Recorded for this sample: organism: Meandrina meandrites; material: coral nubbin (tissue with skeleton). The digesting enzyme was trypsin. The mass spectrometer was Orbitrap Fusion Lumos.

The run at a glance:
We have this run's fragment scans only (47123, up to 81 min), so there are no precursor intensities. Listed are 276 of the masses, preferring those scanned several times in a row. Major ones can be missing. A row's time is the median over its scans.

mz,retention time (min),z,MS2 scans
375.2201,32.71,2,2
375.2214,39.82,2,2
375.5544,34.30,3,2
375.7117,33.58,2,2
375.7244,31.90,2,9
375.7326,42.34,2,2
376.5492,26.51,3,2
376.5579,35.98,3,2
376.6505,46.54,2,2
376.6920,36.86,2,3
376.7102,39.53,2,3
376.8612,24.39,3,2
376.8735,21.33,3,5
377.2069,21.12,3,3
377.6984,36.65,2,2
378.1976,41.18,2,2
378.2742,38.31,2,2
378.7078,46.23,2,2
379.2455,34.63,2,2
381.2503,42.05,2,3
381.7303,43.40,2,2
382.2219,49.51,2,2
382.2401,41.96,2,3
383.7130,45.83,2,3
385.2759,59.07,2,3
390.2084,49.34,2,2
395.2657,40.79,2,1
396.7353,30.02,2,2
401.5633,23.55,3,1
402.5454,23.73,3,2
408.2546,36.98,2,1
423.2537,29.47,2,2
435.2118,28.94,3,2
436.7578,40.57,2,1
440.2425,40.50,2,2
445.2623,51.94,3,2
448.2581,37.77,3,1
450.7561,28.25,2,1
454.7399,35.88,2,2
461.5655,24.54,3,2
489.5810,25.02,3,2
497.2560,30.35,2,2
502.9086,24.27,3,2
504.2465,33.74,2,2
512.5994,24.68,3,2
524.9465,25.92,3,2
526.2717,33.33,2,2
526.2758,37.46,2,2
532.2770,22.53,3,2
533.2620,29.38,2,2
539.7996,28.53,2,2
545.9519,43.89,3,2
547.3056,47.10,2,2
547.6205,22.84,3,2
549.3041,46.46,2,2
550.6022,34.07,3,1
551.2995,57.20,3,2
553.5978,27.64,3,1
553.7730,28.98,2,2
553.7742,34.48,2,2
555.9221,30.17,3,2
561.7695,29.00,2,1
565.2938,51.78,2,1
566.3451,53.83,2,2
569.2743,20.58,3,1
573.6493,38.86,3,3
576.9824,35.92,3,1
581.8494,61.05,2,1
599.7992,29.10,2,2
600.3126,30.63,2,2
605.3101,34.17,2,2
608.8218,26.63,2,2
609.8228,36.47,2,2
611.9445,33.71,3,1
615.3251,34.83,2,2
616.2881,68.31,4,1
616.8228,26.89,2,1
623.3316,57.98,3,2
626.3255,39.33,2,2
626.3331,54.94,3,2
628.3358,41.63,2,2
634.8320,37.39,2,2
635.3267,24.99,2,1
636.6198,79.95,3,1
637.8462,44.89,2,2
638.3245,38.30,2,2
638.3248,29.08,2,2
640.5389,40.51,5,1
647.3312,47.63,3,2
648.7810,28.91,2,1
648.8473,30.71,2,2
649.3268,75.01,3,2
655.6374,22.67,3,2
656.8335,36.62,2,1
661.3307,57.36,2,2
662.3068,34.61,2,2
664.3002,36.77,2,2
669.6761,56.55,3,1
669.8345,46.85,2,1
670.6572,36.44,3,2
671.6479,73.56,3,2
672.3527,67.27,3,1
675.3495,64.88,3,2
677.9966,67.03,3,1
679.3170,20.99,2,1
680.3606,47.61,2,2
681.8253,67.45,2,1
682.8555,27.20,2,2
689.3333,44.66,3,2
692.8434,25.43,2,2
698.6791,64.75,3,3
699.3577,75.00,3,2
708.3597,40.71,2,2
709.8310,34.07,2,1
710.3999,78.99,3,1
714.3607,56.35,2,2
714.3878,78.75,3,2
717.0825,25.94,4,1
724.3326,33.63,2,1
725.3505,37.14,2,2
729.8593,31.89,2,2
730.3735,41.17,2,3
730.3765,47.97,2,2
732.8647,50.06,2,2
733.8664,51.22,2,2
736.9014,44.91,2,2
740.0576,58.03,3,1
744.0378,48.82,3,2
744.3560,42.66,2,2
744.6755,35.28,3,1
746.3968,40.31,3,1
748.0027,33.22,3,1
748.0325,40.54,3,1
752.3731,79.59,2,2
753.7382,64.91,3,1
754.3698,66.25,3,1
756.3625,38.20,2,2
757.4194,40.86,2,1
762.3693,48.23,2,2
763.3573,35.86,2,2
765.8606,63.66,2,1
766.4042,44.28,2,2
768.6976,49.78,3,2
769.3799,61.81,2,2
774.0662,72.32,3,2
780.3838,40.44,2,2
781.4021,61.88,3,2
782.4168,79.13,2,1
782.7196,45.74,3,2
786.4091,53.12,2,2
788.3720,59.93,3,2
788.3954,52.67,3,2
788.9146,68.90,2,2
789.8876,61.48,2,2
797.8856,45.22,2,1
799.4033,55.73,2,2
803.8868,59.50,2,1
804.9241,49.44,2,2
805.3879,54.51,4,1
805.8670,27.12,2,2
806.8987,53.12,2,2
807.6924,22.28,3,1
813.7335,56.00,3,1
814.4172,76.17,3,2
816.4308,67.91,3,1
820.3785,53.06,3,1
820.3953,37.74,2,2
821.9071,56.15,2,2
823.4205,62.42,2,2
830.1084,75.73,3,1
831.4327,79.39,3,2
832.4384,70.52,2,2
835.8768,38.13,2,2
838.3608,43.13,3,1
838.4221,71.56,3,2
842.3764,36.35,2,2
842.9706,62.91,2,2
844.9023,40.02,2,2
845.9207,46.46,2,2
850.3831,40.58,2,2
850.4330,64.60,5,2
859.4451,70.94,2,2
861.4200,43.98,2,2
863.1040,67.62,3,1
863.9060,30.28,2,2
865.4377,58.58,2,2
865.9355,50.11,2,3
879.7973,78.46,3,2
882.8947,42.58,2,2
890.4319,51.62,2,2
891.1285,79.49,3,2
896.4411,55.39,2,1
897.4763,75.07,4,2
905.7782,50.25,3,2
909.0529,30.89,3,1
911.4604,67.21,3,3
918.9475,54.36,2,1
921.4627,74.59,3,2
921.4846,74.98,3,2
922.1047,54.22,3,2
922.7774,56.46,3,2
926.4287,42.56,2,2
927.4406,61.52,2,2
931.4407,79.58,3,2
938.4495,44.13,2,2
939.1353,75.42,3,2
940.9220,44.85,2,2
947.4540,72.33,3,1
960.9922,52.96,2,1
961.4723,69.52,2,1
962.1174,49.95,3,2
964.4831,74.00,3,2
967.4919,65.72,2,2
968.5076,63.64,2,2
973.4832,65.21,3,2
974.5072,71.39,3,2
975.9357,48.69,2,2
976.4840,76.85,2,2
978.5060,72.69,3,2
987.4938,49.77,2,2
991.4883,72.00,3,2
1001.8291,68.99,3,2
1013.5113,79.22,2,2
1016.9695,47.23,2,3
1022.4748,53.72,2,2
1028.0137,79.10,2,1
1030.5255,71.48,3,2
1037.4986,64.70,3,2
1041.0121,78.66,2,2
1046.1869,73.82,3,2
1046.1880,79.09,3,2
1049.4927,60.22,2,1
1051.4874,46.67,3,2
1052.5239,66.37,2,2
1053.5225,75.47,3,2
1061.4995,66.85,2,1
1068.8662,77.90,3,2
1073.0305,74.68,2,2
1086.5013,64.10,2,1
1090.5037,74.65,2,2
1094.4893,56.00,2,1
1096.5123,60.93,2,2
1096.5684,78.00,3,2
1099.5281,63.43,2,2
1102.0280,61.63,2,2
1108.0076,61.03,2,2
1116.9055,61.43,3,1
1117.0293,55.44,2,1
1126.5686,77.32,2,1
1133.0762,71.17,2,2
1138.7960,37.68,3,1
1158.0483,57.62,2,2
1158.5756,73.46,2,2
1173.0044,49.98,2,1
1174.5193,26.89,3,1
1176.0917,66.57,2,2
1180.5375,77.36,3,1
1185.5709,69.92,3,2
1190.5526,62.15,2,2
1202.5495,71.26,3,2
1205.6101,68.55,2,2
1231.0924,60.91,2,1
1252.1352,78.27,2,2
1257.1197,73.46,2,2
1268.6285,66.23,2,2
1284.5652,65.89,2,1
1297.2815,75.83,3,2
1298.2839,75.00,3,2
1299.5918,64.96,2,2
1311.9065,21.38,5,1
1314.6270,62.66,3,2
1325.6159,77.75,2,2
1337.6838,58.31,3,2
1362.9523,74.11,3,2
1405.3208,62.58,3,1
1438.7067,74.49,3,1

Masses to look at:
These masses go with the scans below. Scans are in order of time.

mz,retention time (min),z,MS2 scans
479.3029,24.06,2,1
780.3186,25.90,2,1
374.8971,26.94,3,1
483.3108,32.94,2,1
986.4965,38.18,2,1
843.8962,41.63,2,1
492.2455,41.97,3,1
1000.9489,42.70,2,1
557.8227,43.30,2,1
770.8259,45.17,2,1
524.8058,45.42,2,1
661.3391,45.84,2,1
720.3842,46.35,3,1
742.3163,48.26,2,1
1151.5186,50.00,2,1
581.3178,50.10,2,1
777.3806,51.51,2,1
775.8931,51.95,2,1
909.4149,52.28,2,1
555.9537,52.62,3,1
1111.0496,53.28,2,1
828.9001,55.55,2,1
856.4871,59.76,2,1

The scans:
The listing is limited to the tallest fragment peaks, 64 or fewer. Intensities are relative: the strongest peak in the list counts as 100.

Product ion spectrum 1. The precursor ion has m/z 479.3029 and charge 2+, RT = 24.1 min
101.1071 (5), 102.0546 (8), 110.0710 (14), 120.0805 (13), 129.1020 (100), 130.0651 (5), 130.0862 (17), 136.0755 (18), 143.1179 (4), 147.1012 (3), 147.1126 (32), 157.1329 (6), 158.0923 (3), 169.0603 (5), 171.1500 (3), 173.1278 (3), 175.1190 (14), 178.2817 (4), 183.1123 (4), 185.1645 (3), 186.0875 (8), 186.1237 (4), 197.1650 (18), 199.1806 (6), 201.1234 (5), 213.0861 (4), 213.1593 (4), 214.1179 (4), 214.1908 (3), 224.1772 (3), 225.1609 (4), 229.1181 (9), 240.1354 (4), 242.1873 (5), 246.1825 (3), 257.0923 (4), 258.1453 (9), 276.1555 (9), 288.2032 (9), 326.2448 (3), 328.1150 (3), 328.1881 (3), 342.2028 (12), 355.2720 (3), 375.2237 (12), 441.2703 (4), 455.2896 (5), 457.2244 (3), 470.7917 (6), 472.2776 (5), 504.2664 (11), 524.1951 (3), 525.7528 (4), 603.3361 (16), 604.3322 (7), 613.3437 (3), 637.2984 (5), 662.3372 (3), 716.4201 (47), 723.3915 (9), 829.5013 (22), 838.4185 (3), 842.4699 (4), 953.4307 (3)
Suggested sequence: KLLVEEVK - high
Identified fragments:
y1-H2O	129.1020
y6	716.4201
y1	147.1126
y7	829.5013
y1-NH3	130.0862
y5	603.3361
LVE internal	342.2028
y3	375.2237
y4	504.2664
E immonium	102.0546
precursor-NH3 2+	470.7917
b2	242.1873
a1	101.1071
LLVE internal	455.2896
b2-NH3	225.1609
b2-H2O	224.1772
y2	246.1825
a2	214.1908
b3	355.2720
LLV internal	326.2448

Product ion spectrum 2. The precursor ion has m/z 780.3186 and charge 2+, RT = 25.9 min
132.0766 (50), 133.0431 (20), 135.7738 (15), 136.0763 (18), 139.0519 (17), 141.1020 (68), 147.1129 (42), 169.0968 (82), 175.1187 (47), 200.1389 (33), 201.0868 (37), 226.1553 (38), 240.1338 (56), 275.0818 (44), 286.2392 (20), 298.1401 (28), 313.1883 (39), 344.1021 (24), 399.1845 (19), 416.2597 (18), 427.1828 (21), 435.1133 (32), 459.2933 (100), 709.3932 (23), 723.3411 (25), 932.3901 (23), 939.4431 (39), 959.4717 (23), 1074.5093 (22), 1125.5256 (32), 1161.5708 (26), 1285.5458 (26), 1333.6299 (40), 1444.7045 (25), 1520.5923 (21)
Suggested sequence: unidentified

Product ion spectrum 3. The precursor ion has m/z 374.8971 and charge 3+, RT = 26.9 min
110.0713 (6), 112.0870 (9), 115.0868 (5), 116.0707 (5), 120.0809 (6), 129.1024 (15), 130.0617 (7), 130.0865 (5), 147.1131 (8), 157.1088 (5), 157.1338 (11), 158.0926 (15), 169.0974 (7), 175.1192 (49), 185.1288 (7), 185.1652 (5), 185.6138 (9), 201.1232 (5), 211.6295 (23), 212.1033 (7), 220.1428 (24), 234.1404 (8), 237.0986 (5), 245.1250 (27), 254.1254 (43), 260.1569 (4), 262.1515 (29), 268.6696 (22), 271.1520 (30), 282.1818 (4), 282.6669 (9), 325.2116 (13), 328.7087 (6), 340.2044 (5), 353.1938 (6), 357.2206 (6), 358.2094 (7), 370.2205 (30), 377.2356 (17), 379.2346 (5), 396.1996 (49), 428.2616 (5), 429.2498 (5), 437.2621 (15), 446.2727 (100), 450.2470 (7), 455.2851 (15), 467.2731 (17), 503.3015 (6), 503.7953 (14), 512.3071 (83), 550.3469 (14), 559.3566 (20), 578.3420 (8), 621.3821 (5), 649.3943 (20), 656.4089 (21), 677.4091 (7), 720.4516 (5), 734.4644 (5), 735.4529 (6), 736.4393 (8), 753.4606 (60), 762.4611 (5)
Suggested sequence: VNRPPIALSR - high
Identified fragments:
y4	446.2727
y9 2+	512.3071
y7	753.4606
y1	175.1192
NR internal	271.1520
b3	370.2205
y2	262.1515
y2-NH3	245.1250
y6	656.4089
y5	559.3566
b4	467.2731
y7 2+	377.2356
y8 2+	455.2851
y1-NH3	158.0926
y9-NH3 2+	503.7953
IA-CO internal	157.1338
b3 2+	185.6138
R-NH3 immonium	112.0870
b5 2+	282.6669
b4 2+	234.1404
y7-NH3	736.4393
b4-NH3	450.2470
IA internal	185.1288
b6	677.4091
y3-NH3	358.2094
y3-H2O	357.2206
y6 2+	328.7087
y7-H2O	735.4529
b3-NH3	353.1938
y9-H2O 2+	503.3015
y4-NH3	429.2498
y1-H2O	157.1088
PPIA internal	379.2346
y4-H2O	428.2616
LS internal	201.1232
PIA internal	282.1818

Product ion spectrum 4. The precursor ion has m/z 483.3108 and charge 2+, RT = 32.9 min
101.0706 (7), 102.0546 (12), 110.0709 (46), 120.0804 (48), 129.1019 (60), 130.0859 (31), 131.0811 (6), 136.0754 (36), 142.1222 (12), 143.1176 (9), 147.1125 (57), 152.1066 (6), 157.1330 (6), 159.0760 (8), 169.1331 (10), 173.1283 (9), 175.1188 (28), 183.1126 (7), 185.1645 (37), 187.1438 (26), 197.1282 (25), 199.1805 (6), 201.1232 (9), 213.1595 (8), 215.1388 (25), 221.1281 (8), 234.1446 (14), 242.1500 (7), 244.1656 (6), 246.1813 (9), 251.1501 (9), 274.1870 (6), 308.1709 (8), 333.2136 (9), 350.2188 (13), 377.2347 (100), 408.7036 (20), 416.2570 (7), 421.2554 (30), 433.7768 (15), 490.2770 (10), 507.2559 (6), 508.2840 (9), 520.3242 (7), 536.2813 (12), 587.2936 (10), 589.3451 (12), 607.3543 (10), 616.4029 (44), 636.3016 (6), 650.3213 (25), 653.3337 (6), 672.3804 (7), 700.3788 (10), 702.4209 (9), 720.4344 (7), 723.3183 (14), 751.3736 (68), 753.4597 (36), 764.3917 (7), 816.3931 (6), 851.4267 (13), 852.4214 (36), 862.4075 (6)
Suggested sequence: VLHGLLSVK - high
Identified fragments:
y7 2+	377.2347
y1-H2O	129.1019
y1	147.1125
H immonium	110.0709
y6	616.4029
a2	185.1645
y7	753.4597
y1-NH3	130.0859
LHGL internal	421.2554
y4-NH3 2+	215.1388
y8 2+	433.7768
b3	350.2188
y3	333.2136
y2	246.1813
LHG internal	308.1709
b2	213.1595
b5	520.3242
b7	720.4344

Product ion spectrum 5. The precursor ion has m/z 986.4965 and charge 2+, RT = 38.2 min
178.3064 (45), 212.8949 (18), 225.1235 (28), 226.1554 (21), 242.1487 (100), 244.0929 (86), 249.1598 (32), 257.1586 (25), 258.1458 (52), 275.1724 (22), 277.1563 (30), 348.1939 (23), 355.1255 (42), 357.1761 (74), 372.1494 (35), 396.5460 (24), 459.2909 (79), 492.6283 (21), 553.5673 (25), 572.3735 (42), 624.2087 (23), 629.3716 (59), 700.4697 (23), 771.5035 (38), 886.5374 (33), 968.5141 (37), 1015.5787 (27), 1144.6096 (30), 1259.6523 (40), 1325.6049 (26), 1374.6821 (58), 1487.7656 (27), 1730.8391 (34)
Suggested sequence: LQDQLDDEEDAK[+14.0157]VALQK - low
Identified fragments:
b2	242.1487
QD internal	244.0929
y4	459.2909
b3	357.1761
y12	1374.6821
y2-NH3	258.1458
y11	1259.6523
y7	771.5035
QDQ internal	372.1494
y15	1730.8391
y8	886.5374
y10	1144.6096
b2-NH3	225.1235
y9	1015.5787
y13	1487.7656
y2-H2O	257.1586
y6	700.4697
y2	275.1724

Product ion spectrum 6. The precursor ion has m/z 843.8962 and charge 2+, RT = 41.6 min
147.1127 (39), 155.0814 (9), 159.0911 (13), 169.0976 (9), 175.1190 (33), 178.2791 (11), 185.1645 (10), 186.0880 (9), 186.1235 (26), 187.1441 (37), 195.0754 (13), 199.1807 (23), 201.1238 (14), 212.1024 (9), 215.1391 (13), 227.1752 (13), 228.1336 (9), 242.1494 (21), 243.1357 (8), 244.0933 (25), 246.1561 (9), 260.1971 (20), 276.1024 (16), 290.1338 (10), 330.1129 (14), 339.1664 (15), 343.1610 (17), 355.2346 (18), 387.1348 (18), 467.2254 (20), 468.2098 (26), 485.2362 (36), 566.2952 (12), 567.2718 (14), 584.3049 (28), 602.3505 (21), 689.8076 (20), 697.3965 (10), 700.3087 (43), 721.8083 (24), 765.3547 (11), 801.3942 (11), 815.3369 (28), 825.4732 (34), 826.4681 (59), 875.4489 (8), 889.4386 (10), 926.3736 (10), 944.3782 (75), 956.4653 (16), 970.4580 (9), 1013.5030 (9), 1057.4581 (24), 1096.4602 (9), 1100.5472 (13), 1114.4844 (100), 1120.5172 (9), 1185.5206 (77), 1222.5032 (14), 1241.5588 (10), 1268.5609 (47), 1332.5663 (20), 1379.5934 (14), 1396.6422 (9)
Suggested sequence: LLQM[+15.9949]AGIEDCYTSAR - high
Identified fragments:
y10	1114.4844
y11	1185.5206
y8	944.3782
y12-CH4SO	1268.5609
y6	700.3087
y1	175.1190
y7	815.3369
y13-H2O 2+	721.8083
y9	1057.4581
a2	199.1807
LQ internal	242.1494
y12	1332.5663
b3	355.2346
QM[+15.9949] internal	276.1024
IE-CO internal	215.1391
b2	227.1752
y8-H2O	926.3736
b9-NH3	970.4580
y2	246.1561
IE internal	243.1357

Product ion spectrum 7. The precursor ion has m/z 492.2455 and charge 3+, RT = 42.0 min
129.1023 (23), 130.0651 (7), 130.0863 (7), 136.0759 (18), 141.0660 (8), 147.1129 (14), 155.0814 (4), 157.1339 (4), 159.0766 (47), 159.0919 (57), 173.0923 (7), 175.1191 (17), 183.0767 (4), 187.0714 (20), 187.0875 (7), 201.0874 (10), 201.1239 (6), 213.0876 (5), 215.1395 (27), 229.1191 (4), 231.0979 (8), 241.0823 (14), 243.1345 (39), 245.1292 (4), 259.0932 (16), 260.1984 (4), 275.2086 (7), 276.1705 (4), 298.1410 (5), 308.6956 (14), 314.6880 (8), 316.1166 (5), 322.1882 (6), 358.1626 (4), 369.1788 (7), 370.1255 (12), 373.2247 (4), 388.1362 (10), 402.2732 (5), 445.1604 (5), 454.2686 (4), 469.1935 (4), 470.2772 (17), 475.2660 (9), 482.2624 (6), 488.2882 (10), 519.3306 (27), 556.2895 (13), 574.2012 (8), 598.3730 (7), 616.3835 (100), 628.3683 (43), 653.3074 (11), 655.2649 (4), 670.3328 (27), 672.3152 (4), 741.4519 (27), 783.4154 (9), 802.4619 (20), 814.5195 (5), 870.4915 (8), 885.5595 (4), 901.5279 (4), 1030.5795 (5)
Suggested sequence: DAEEEVWPPFKK - high
Identified fragments:
y5	616.3835
W immonium	159.0919
a2	159.0766
y4	519.3306
y1-H2O	129.1023
y6	802.4619
b2	187.0714
PPFK internal	470.2772
EE internal	259.0932
EE-H2O internal	241.0823
y5 2+	308.6956
y1	147.1129
EEE-H2O internal	370.1255
EEE internal	388.1362
AE internal	201.0874
EE-CO internal	231.0979
b5	574.2012
AE-CO internal	173.0923
y2	275.2086
y1-NH3	130.0863
EV-CO internal	201.1239
b3	316.1166
y8	1030.5795
b4	445.1604
PF internal	245.1292
y7	901.5279
FK internal	276.1705
b6-H2O	655.2649
EEV internal	358.1626
PFK internal	373.2247
AE-H2O internal	183.0767
EV internal	229.1191

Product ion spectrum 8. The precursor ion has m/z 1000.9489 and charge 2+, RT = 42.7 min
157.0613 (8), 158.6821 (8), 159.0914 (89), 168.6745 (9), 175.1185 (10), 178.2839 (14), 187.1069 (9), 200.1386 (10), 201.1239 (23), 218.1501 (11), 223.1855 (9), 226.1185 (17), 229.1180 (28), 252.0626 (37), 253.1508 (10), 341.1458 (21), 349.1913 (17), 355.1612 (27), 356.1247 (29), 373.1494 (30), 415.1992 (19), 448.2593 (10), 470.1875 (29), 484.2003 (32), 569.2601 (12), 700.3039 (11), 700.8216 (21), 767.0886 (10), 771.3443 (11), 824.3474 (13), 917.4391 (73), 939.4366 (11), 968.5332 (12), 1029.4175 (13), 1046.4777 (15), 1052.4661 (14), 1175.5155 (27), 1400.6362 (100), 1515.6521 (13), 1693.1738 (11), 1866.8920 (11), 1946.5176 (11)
Suggested sequence: no confident match

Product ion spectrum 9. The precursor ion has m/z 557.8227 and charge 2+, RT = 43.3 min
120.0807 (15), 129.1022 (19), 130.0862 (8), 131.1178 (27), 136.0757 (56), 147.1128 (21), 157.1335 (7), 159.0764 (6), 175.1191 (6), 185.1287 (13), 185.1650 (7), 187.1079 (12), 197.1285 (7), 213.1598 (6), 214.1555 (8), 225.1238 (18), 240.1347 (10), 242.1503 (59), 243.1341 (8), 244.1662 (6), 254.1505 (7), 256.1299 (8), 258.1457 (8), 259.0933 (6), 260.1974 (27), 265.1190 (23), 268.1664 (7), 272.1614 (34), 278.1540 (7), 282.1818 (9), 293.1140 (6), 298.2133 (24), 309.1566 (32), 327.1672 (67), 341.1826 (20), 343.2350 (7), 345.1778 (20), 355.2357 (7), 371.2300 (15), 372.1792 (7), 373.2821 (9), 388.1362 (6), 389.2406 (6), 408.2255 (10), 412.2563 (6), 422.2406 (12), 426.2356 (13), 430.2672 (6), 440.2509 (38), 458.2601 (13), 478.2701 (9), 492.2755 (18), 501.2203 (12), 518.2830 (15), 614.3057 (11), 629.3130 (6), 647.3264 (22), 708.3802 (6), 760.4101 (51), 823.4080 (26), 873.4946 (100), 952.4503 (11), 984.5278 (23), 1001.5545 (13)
Suggested sequence: IQILEEELK - high
Identified fragments:
y7	873.4946
b2	242.1503
y6	760.4101
y2	260.1974
y8-NH3	984.5278
y5	647.3264
y1	147.1128
y1-H2O	129.1022
b2-NH3	225.1238
y8-H2O 2+	492.2755
y4	518.2830
y3-H2O	371.2300
y8	1001.5545
LEEE internal	501.2203
y1-NH3	130.0862
a2	214.1555
b3	355.2357
LEE internal	372.1792
y3	389.2406
EEE internal	388.1362
y5-H2O	629.3130

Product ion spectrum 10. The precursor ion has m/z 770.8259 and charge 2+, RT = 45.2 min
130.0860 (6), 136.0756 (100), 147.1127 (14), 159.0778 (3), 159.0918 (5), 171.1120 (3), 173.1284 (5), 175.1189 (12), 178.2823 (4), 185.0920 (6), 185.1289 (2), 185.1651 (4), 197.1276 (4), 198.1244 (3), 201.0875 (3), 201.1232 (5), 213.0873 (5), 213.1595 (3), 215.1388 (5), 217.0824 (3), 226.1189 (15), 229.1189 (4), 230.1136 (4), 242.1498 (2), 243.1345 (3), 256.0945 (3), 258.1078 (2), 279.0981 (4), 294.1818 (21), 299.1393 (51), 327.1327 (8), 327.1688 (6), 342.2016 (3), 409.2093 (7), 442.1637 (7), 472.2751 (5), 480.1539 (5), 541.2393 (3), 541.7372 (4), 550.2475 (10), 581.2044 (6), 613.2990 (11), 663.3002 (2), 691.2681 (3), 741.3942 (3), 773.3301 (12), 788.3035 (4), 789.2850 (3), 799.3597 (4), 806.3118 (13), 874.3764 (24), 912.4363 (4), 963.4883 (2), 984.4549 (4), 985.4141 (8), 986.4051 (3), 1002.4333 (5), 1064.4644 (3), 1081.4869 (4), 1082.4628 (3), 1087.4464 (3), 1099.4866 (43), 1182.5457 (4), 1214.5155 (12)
Suggested sequence: YYDPQTC[+57.0215]GFDFK - high
Identified fragments:
Y immonium	136.0756
a2	299.1393
y9	1099.4866
y7	874.3764
y2	294.1818
PQ internal	226.1189
y1	147.1127
y6	773.3301
y10	1214.5155
y5	613.2990
y9 2+	550.2475
b2	327.1327
y8-NH3	985.4141
b3	442.1637
y3	409.2093
DP-CO internal	185.0920
y1-NH3	130.0860
PQT internal	327.1688
y8	1002.4333
C[+57.0215]GFD internal	480.1539
DP internal	213.0873
YD internal	279.0981
y9-NH3 2+	541.7372
y9-H2O	1081.4869
QT internal	230.1136
y9-H2O 2+	541.2393
y9-NH3	1082.4628
PQ-CO internal	198.1244

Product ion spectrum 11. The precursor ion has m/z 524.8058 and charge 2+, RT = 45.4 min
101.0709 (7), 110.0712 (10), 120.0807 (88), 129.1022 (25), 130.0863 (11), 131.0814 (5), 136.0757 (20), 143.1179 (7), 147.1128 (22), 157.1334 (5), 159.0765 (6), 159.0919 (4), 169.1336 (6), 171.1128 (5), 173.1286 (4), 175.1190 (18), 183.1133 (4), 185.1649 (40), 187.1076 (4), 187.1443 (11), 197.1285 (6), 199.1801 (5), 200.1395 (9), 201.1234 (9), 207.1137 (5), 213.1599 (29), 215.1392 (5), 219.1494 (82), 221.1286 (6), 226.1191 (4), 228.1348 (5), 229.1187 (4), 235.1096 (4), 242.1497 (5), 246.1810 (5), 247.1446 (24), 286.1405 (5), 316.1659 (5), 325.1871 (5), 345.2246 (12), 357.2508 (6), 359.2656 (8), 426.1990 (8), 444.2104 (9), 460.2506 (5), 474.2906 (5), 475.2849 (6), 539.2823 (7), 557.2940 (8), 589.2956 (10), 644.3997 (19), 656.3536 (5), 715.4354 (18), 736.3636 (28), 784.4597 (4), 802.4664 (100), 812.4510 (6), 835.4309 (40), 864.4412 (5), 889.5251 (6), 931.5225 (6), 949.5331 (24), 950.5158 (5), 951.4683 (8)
Suggested sequence: VFSAGLDLVK - high
Identified fragments:
y8	802.4664
F immonium	120.0807
a2	219.1494
LV-CO internal	185.1649
LV internal	213.1599
y1-H2O	129.1022
b2	247.1446
y9	949.5331
y1	147.1128
y6	644.3997
y7	715.4354
y1-NH3	130.0863
LD-CO internal	201.1234
y3	359.2656
GL-CO internal	143.1179
y9-H2O	931.5225
SA internal	159.0765
GL internal	171.1128
y4	474.2906
FS-CO internal	207.1137
SA-CO internal	131.0814
b3-H2O	316.1659
GLD internal	286.1405
y2	246.1810
AGL internal	242.1497
LD internal	229.1187
FS internal	235.1096
y8-H2O	784.4597

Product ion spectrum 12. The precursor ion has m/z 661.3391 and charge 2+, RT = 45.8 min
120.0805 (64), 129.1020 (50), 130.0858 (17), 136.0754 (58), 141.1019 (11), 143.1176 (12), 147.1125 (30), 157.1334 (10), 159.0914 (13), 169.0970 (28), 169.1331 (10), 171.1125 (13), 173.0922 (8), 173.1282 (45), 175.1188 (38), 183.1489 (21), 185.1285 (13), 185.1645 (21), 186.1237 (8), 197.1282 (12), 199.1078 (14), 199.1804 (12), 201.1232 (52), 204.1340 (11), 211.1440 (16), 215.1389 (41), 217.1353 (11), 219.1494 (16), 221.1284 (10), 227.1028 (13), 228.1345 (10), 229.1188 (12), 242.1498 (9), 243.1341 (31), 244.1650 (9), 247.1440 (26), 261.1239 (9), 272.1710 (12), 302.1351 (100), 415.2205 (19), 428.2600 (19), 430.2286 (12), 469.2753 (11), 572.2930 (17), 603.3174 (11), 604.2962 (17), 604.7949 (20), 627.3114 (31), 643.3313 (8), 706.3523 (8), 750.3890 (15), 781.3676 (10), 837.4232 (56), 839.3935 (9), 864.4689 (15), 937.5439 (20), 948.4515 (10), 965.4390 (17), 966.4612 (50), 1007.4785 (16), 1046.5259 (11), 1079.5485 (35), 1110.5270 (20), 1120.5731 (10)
Suggested sequence: ELLESFNNSLR - high
Identified fragments:
F immonium	120.0805
y7	837.4232
y8	966.4612
a2	215.1389
y1	175.1188
y9	1079.5485
b2	243.1341
b5	572.2930
y6	750.3890
y5	603.3174
y8-H2O	948.4515

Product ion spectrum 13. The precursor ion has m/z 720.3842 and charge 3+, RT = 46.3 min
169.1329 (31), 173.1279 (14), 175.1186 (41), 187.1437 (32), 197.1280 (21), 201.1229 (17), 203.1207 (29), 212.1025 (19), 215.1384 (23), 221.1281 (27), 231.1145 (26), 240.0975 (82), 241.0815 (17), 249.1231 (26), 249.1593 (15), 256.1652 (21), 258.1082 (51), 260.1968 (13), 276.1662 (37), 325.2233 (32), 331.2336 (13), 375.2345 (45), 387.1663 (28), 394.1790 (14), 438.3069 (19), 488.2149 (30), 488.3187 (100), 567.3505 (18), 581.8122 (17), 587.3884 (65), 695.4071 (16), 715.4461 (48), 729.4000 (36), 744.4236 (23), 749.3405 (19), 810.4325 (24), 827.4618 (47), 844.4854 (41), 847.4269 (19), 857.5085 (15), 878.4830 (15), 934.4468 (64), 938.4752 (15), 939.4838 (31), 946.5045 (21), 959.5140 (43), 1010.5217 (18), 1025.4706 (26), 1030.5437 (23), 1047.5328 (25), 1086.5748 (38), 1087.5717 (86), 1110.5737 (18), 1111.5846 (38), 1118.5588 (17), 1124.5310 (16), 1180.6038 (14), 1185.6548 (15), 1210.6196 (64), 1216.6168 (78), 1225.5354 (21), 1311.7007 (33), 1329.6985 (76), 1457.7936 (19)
Suggested sequence: EQFTPVKLEGAN[+0.9840]EQVLVTR - high
Identified fragments:
y4	488.3187
y10	1087.5717
b2-H2O	240.0975
y11	1216.6168
y12	1329.6985
y5	587.3884
b2	258.1082
y6	715.4461
y15 2+	827.4618
y3	375.2345
y8	959.5140
y1	175.1186
y7	844.4854
b10-H2O	1111.5846
y2	276.1662
y13 2+	729.4000
PVK internal	325.2233
PV-CO internal	169.1329
b4-H2O	488.2149
b3-H2O	387.1663
FT-CO internal	221.1281
FT internal	249.1231
FT-H2O internal	231.1145
y9	1030.5437
PV internal	197.1280
y13	1457.7936
PVKL internal	438.3069
PVKLE internal	567.3505
b2-NH3	241.0815
VT internal	201.1229
VT-CO internal	173.1279

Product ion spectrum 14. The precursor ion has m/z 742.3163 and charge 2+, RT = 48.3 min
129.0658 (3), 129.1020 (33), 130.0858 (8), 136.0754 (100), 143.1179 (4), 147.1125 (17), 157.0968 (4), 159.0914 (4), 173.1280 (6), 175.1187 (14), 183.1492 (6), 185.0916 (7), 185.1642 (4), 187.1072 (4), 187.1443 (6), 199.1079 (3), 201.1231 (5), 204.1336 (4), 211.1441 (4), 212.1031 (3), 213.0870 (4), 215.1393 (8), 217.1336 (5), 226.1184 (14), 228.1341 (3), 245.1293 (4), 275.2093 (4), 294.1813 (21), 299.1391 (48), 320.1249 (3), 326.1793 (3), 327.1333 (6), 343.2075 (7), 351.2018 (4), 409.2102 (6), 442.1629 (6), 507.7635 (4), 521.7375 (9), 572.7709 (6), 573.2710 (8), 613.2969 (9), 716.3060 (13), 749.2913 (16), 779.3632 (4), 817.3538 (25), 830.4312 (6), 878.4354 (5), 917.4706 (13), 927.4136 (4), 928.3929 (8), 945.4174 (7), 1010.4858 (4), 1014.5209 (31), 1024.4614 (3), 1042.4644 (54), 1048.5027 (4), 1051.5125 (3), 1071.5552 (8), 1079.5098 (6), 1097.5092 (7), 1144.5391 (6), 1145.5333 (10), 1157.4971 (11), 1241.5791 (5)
Relative to scan 10, the neutral mass is about 57.02 Da lighter. Shared peaks include that scan's b2, b3, y1, y2, y3 and y5. Shifted by that mass, divided by the ion's charge: that scan's y6 to 716.3060, y7 to 817.3538, y8 to 945.4174, y9 to 1042.4644, y9 2+ to 521.7375.
Suggested sequence: YYDPQTCGFDFK - high
Identified fragments:
Y immonium	136.0754
y9	1042.4644
a2	299.1391
y1-H2O	129.1020
y7	817.3538
y2	294.1813
y1	147.1125
PQ internal	226.1184
y6	716.3060
y10	1157.4971
y5	613.2969
y9 2+	521.7375
y8-NH3	928.3929
y1-NH3	130.0858
y8	945.4174
DP-CO internal	185.0916
b3	442.1629
y3	409.2102
b2	327.1333
DP internal	213.0870
y9-H2O	1024.4614
GFD internal	320.1249

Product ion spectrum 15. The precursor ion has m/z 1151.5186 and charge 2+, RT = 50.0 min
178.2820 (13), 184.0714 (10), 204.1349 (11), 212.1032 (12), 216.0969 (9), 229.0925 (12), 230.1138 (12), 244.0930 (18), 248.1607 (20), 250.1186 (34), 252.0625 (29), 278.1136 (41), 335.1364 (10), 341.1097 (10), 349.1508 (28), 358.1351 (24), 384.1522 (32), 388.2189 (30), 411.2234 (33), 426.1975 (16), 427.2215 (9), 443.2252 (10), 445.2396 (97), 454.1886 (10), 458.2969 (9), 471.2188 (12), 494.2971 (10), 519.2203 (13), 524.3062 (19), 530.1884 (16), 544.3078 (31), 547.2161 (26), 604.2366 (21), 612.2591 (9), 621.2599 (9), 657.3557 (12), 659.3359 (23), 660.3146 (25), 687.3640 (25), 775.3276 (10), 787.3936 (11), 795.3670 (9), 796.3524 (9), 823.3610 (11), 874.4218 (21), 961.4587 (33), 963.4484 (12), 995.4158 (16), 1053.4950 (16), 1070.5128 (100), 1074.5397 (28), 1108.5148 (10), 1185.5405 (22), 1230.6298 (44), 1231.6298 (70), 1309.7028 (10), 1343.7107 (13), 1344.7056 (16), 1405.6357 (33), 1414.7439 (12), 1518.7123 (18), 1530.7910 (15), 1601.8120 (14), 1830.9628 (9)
Suggested sequence: NYATNGYLGYDPNGDYIYTK - high
Identified fragments:
y9	1070.5128
b2	278.1136
a2	250.1186
y3	411.2234
y12	1405.6357
DPNG internal	384.1522
b3	349.1508
b5-NH3	547.2161
y5	687.3640
y10	1185.5405
b6-NH3	604.2366
y2	248.1607
y4	524.3062
y13	1518.7123
y9-NH3	1053.4950
NGY internal	335.1364
b6	621.2599

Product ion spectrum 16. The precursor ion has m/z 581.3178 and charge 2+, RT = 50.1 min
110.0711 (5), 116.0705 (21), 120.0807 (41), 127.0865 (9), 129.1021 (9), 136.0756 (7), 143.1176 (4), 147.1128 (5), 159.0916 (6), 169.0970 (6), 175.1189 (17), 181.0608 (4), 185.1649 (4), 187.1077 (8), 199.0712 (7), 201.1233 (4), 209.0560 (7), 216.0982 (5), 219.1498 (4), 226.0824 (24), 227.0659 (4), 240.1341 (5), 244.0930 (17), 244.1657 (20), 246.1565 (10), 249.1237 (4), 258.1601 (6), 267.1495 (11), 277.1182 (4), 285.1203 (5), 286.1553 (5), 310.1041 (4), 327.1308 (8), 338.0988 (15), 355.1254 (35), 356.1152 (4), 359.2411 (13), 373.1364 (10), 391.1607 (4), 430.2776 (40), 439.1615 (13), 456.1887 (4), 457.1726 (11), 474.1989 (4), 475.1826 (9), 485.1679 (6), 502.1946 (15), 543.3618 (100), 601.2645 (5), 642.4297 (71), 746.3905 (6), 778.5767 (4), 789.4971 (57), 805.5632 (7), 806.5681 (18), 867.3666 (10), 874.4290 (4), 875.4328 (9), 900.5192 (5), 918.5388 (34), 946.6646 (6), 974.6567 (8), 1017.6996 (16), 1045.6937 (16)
Suggested sequence: ENEFVLALAR - high
Identified fragments:
y5	543.3618
y6	642.4297
y7	789.4971
F immonium	120.0807
y4	430.2776
b3-H2O	355.1254
y8	918.5388
b2-H2O	226.0824
b2	244.0930
y1	175.1189
b4-H2O	502.1946
y3	359.2411
b3	373.1364
y2	246.1565
a2	216.0982
b5-H2O	601.2645
b2-NH3	227.0659
EF internal	277.1182
NEF internal	391.1607
EF-CO internal	249.1237

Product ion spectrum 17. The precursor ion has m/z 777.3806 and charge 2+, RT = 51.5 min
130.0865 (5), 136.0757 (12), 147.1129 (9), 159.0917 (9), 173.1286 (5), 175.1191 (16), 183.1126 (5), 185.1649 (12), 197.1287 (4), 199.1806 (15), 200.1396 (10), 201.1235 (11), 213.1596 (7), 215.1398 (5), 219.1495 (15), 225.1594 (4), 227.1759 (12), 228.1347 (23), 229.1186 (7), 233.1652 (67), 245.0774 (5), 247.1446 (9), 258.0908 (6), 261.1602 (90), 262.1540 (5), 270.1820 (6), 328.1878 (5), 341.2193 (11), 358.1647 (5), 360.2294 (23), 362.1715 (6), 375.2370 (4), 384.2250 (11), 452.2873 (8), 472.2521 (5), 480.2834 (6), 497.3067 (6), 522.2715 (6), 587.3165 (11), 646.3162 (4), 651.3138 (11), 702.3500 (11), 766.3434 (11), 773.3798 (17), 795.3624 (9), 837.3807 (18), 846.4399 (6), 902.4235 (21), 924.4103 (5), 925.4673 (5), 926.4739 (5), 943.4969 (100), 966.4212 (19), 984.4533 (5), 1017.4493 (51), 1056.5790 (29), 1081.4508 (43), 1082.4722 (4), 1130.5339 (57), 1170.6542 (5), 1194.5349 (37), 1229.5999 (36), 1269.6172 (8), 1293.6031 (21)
Suggested sequence: IFVLDEADEM[+15.9949]LSR - high
Identified fragments:
b2	261.1602
a2	233.1652
y10-CH4SO	1130.5339
y9-CH4SO	1017.4493
y9	1081.4508
y10	1194.5349
y11-CH4SO	1229.5999
b3	360.2294
y11	1293.6031
y8-CH4SO	902.4235
y8	966.4212
y7	837.3807
y7-CH4SO	773.3798
y1	175.1191
y5-CH4SO	587.3165
y6	766.3434
y5	651.3138
y4	522.2715
LDE internal	358.1647
VLD internal	328.1878
y2	262.1540
y3	375.2370

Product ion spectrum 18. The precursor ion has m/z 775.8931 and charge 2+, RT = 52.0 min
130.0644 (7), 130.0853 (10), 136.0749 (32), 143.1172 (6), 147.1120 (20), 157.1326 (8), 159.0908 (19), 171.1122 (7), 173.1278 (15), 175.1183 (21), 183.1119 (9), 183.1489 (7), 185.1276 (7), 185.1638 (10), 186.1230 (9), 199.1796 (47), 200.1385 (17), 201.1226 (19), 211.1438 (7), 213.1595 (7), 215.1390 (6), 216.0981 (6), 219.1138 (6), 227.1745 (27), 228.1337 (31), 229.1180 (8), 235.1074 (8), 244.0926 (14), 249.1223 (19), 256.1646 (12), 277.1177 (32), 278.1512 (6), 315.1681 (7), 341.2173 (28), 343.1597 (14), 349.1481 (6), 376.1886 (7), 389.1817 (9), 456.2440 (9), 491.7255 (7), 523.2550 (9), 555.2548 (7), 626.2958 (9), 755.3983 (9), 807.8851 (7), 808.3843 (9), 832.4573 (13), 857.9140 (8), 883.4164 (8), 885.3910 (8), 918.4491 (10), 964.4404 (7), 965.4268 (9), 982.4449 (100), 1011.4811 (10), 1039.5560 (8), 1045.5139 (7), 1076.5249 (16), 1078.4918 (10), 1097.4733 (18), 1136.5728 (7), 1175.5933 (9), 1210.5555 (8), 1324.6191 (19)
Suggested sequence: FEVVDEPIVSVCSK - fairly high
Identified fragments:
b2	277.1177
y1	147.1120
a2	249.1223
y10	1076.5249
y8	832.4573
y1-NH3	130.0853
y11	1175.5933
y5	523.2550
b3	376.1886

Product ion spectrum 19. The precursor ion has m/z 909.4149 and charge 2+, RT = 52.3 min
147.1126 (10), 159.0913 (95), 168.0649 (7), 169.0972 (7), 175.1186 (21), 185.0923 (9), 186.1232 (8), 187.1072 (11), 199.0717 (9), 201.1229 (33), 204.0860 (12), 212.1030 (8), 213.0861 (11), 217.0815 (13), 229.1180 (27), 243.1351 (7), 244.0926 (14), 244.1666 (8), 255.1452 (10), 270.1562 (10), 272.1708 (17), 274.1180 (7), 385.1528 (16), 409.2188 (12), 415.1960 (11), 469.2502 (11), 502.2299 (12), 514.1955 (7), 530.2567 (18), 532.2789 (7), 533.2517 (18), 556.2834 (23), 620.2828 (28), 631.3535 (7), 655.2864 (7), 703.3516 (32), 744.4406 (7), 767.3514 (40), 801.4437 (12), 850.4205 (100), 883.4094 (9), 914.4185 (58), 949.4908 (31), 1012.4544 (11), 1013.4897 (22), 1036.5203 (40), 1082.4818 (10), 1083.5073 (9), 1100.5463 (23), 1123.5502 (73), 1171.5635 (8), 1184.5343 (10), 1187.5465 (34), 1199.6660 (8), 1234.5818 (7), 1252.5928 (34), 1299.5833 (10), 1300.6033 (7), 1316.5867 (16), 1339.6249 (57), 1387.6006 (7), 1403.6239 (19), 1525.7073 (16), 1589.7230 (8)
Suggested sequence: unidentified

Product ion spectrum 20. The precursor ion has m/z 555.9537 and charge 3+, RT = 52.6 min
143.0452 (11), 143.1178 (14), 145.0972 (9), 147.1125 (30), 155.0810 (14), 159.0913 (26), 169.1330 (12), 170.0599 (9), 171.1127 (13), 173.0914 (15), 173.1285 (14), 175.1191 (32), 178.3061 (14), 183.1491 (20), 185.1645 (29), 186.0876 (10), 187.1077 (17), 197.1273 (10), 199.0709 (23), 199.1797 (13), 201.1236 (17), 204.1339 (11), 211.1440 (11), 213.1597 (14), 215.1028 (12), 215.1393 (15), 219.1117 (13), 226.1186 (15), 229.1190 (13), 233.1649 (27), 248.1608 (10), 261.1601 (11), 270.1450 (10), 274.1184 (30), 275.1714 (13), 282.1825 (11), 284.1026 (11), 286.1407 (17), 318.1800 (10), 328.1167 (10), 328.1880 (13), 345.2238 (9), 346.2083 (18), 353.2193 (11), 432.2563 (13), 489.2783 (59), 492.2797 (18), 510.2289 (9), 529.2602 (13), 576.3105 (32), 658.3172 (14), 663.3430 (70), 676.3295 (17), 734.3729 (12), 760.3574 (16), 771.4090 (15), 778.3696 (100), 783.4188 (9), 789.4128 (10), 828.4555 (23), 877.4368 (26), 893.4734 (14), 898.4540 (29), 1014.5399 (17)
Suggested sequence: ATADVAFIVDSSGSIGR - high
Identified fragments:
y8	778.3696
y7	663.3430
y5	489.2783
y6	576.3105
y1	175.1191
IV-CO internal	185.1645
FI-CO internal	233.1649
y9	877.4368
SI internal	201.1236
DV-CO internal	187.1077
ADV internal	286.1407
b7	676.3295
y8-H2O	760.3574
b3-H2O	226.1186
b8-H2O	771.4090
b2	173.0914
b2-H2O	155.0810
IV internal	213.1597
VA-CO internal	143.1178
b7-H2O	658.3172
SI-CO internal	173.1285
y4	432.2563
b6	529.2602
VA internal	171.1127
AF internal	219.1117
IVD internal	328.1880
DV internal	215.1028
FI internal	261.1601
VAF internal	318.1800
b8	789.4128
y3	345.2238
a2	145.0972

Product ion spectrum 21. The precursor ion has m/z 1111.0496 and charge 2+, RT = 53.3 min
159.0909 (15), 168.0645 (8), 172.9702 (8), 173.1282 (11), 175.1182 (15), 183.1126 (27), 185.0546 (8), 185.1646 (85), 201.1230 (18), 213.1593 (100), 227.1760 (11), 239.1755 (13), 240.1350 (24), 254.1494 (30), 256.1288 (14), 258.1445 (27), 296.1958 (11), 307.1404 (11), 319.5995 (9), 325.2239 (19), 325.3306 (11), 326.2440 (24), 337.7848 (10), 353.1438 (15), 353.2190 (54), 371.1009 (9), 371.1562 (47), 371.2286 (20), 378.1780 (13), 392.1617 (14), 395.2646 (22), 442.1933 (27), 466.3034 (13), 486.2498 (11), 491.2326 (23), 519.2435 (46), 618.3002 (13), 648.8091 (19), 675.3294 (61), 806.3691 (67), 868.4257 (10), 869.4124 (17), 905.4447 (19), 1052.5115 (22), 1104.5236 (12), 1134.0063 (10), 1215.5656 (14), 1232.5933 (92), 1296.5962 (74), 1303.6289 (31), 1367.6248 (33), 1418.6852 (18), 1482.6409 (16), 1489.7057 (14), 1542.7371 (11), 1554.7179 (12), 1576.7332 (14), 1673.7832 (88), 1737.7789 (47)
Suggested sequence: VIISAPSADAPM[+15.9949]FVMGVNED[+14.0157]K - medium; VIISAPSADAPM[+15.9949]FVMGVNE[+14.0157]DK - very low
The fragments leave the site open.
Identified fragments, assuming the first:
b2	213.1593
y11-CH4SO	1232.5933
y16-CH4SO	1673.7832
a2	185.1646
y11	1296.5962
y7	806.3691
y6	675.3294
PSAD internal	371.1562
y16	1737.7789
y4	519.2435
y12	1367.6248
y12-CH4SO	1303.6289
IS-H2O internal	183.1126
y2-H2O	258.1445
PSADA internal	442.1933
b3	326.2440
PM[+15.9949]FV internal	491.2326
y9	1052.5115
b4-H2O	395.2646
y11 2+	648.8091
y8	905.4447
IS internal	201.1230
y13	1482.6409
PM[+15.9949]F internal	392.1617
y14-CH4SO	1489.7057
SAP internal	256.1288
y15-CH4SO	1576.7332
y5	618.3002
b5-H2O	466.3034
II internal	227.1760
IS-CO internal	173.1282

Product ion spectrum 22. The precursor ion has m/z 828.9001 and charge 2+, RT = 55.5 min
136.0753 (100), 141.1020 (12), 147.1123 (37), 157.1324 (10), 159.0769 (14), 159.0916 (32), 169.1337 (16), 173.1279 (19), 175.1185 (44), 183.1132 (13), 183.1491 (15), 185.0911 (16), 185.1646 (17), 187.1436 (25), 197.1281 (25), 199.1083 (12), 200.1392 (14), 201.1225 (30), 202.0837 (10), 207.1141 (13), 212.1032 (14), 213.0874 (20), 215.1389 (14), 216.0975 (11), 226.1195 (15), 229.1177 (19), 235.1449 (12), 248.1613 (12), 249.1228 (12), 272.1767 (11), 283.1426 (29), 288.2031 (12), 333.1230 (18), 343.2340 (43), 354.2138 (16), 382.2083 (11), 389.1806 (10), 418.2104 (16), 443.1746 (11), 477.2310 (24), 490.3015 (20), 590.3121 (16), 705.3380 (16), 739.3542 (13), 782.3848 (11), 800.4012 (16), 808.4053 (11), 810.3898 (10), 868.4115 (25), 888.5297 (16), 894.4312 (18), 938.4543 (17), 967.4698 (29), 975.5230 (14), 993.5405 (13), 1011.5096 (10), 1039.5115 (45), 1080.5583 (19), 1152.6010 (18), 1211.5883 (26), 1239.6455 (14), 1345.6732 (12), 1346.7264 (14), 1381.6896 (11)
Suggested sequence: GAM[+15.9949]GIMLVYDITNDK - high
Identified fragments:
Y immonium	136.0753
y1	147.1123
y8	967.4698
y10	1211.5883
y7	868.4115
y4	477.2310
y9	1080.5583
b4	333.1230
y5	590.3121
y6	705.3380
y14 2+	800.4012
b3-CH4SO	212.1032
b5-CH4SO	382.2083
y12	1381.6896

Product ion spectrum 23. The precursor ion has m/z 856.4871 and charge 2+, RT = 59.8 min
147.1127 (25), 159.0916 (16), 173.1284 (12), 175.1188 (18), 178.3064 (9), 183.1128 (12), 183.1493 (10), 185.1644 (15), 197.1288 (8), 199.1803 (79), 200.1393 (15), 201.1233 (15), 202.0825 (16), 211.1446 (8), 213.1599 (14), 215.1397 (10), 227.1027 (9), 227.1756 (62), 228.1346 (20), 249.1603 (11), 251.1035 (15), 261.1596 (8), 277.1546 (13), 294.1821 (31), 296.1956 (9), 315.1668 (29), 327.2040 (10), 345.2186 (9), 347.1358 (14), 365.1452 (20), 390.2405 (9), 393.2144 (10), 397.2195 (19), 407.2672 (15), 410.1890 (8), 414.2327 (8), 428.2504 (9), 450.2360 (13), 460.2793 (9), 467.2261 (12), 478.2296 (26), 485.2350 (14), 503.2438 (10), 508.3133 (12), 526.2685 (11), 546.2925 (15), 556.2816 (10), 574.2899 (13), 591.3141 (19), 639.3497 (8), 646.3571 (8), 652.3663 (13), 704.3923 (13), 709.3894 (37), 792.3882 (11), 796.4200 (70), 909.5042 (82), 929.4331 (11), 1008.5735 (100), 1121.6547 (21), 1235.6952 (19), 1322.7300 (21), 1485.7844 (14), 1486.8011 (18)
Suggested sequence: ILYSNIVLSGGSTLFK - high
Identified fragments:
y10	1008.5735
y9	909.5042
a2	199.1803
y8	796.4200
b2	227.1756
y7	709.3894
y2	294.1821
SNI internal	315.1668
LYSN internal	478.2296
y1	147.1127
y13	1322.7300
y11	1121.6547
YSN internal	365.1452
NI internal	228.1346
b5	591.3141
y12	1235.6952
SN internal	202.0825
YS internal	251.1035
IV-CO internal	185.1644
LS internal	201.1233
NI-CO internal	200.1393
y3	407.2672
IV internal	213.1599
YSN-H2O internal	347.1358
y14	1485.7844
b5-NH3	574.2899
b6	704.3923
y6	652.3663
y2-NH3	277.1546
LS-CO internal	173.1284
y4	508.3133
LS-H2O internal	183.1128
TL internal	215.1397
NIV internal	327.2040
b3	390.2405
LF internal	261.1596
TL-H2O internal	197.1288
SNIV internal	414.2327

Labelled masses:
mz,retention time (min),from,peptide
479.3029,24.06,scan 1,KLLVEEVK
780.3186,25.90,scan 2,not assigned
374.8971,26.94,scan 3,VNRPPIALSR
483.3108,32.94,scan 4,VLHGLLSVK
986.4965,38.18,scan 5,LQDQLDDEEDAK[+14.0157]VALQK (uncertain)
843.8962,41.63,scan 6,LLQM[+15.9949]AGIEDCYTSAR
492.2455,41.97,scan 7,DAEEEVWPPFKK
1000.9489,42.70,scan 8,not assigned
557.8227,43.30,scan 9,IQILEEELK
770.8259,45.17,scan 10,YYDPQTC[+57.0215]GFDFK
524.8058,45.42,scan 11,VFSAGLDLVK
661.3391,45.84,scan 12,ELLESFNNSLR
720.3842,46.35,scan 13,EQFTPVKLEGAN[+0.9840]EQVLVTR
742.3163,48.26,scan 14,YYDPQTCGFDFK
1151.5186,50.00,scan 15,NYATNGYLGYDPNGDYIYTK
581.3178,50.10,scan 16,ENEFVLALAR
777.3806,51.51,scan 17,IFVLDEADEM[+15.9949]LSR
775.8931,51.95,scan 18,FEVVDEPIVSVCSK
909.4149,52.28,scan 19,not assigned
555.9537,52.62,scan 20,ATADVAFIVDSSGSIGR
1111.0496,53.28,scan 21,VIISAPSADAPM[+15.9949]FVMGVNED[+14.0157]K (site uncertain)
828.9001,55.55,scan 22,GAM[+15.9949]GIMLVYDITNDK
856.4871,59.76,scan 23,ILYSNIVLSGGSTLFK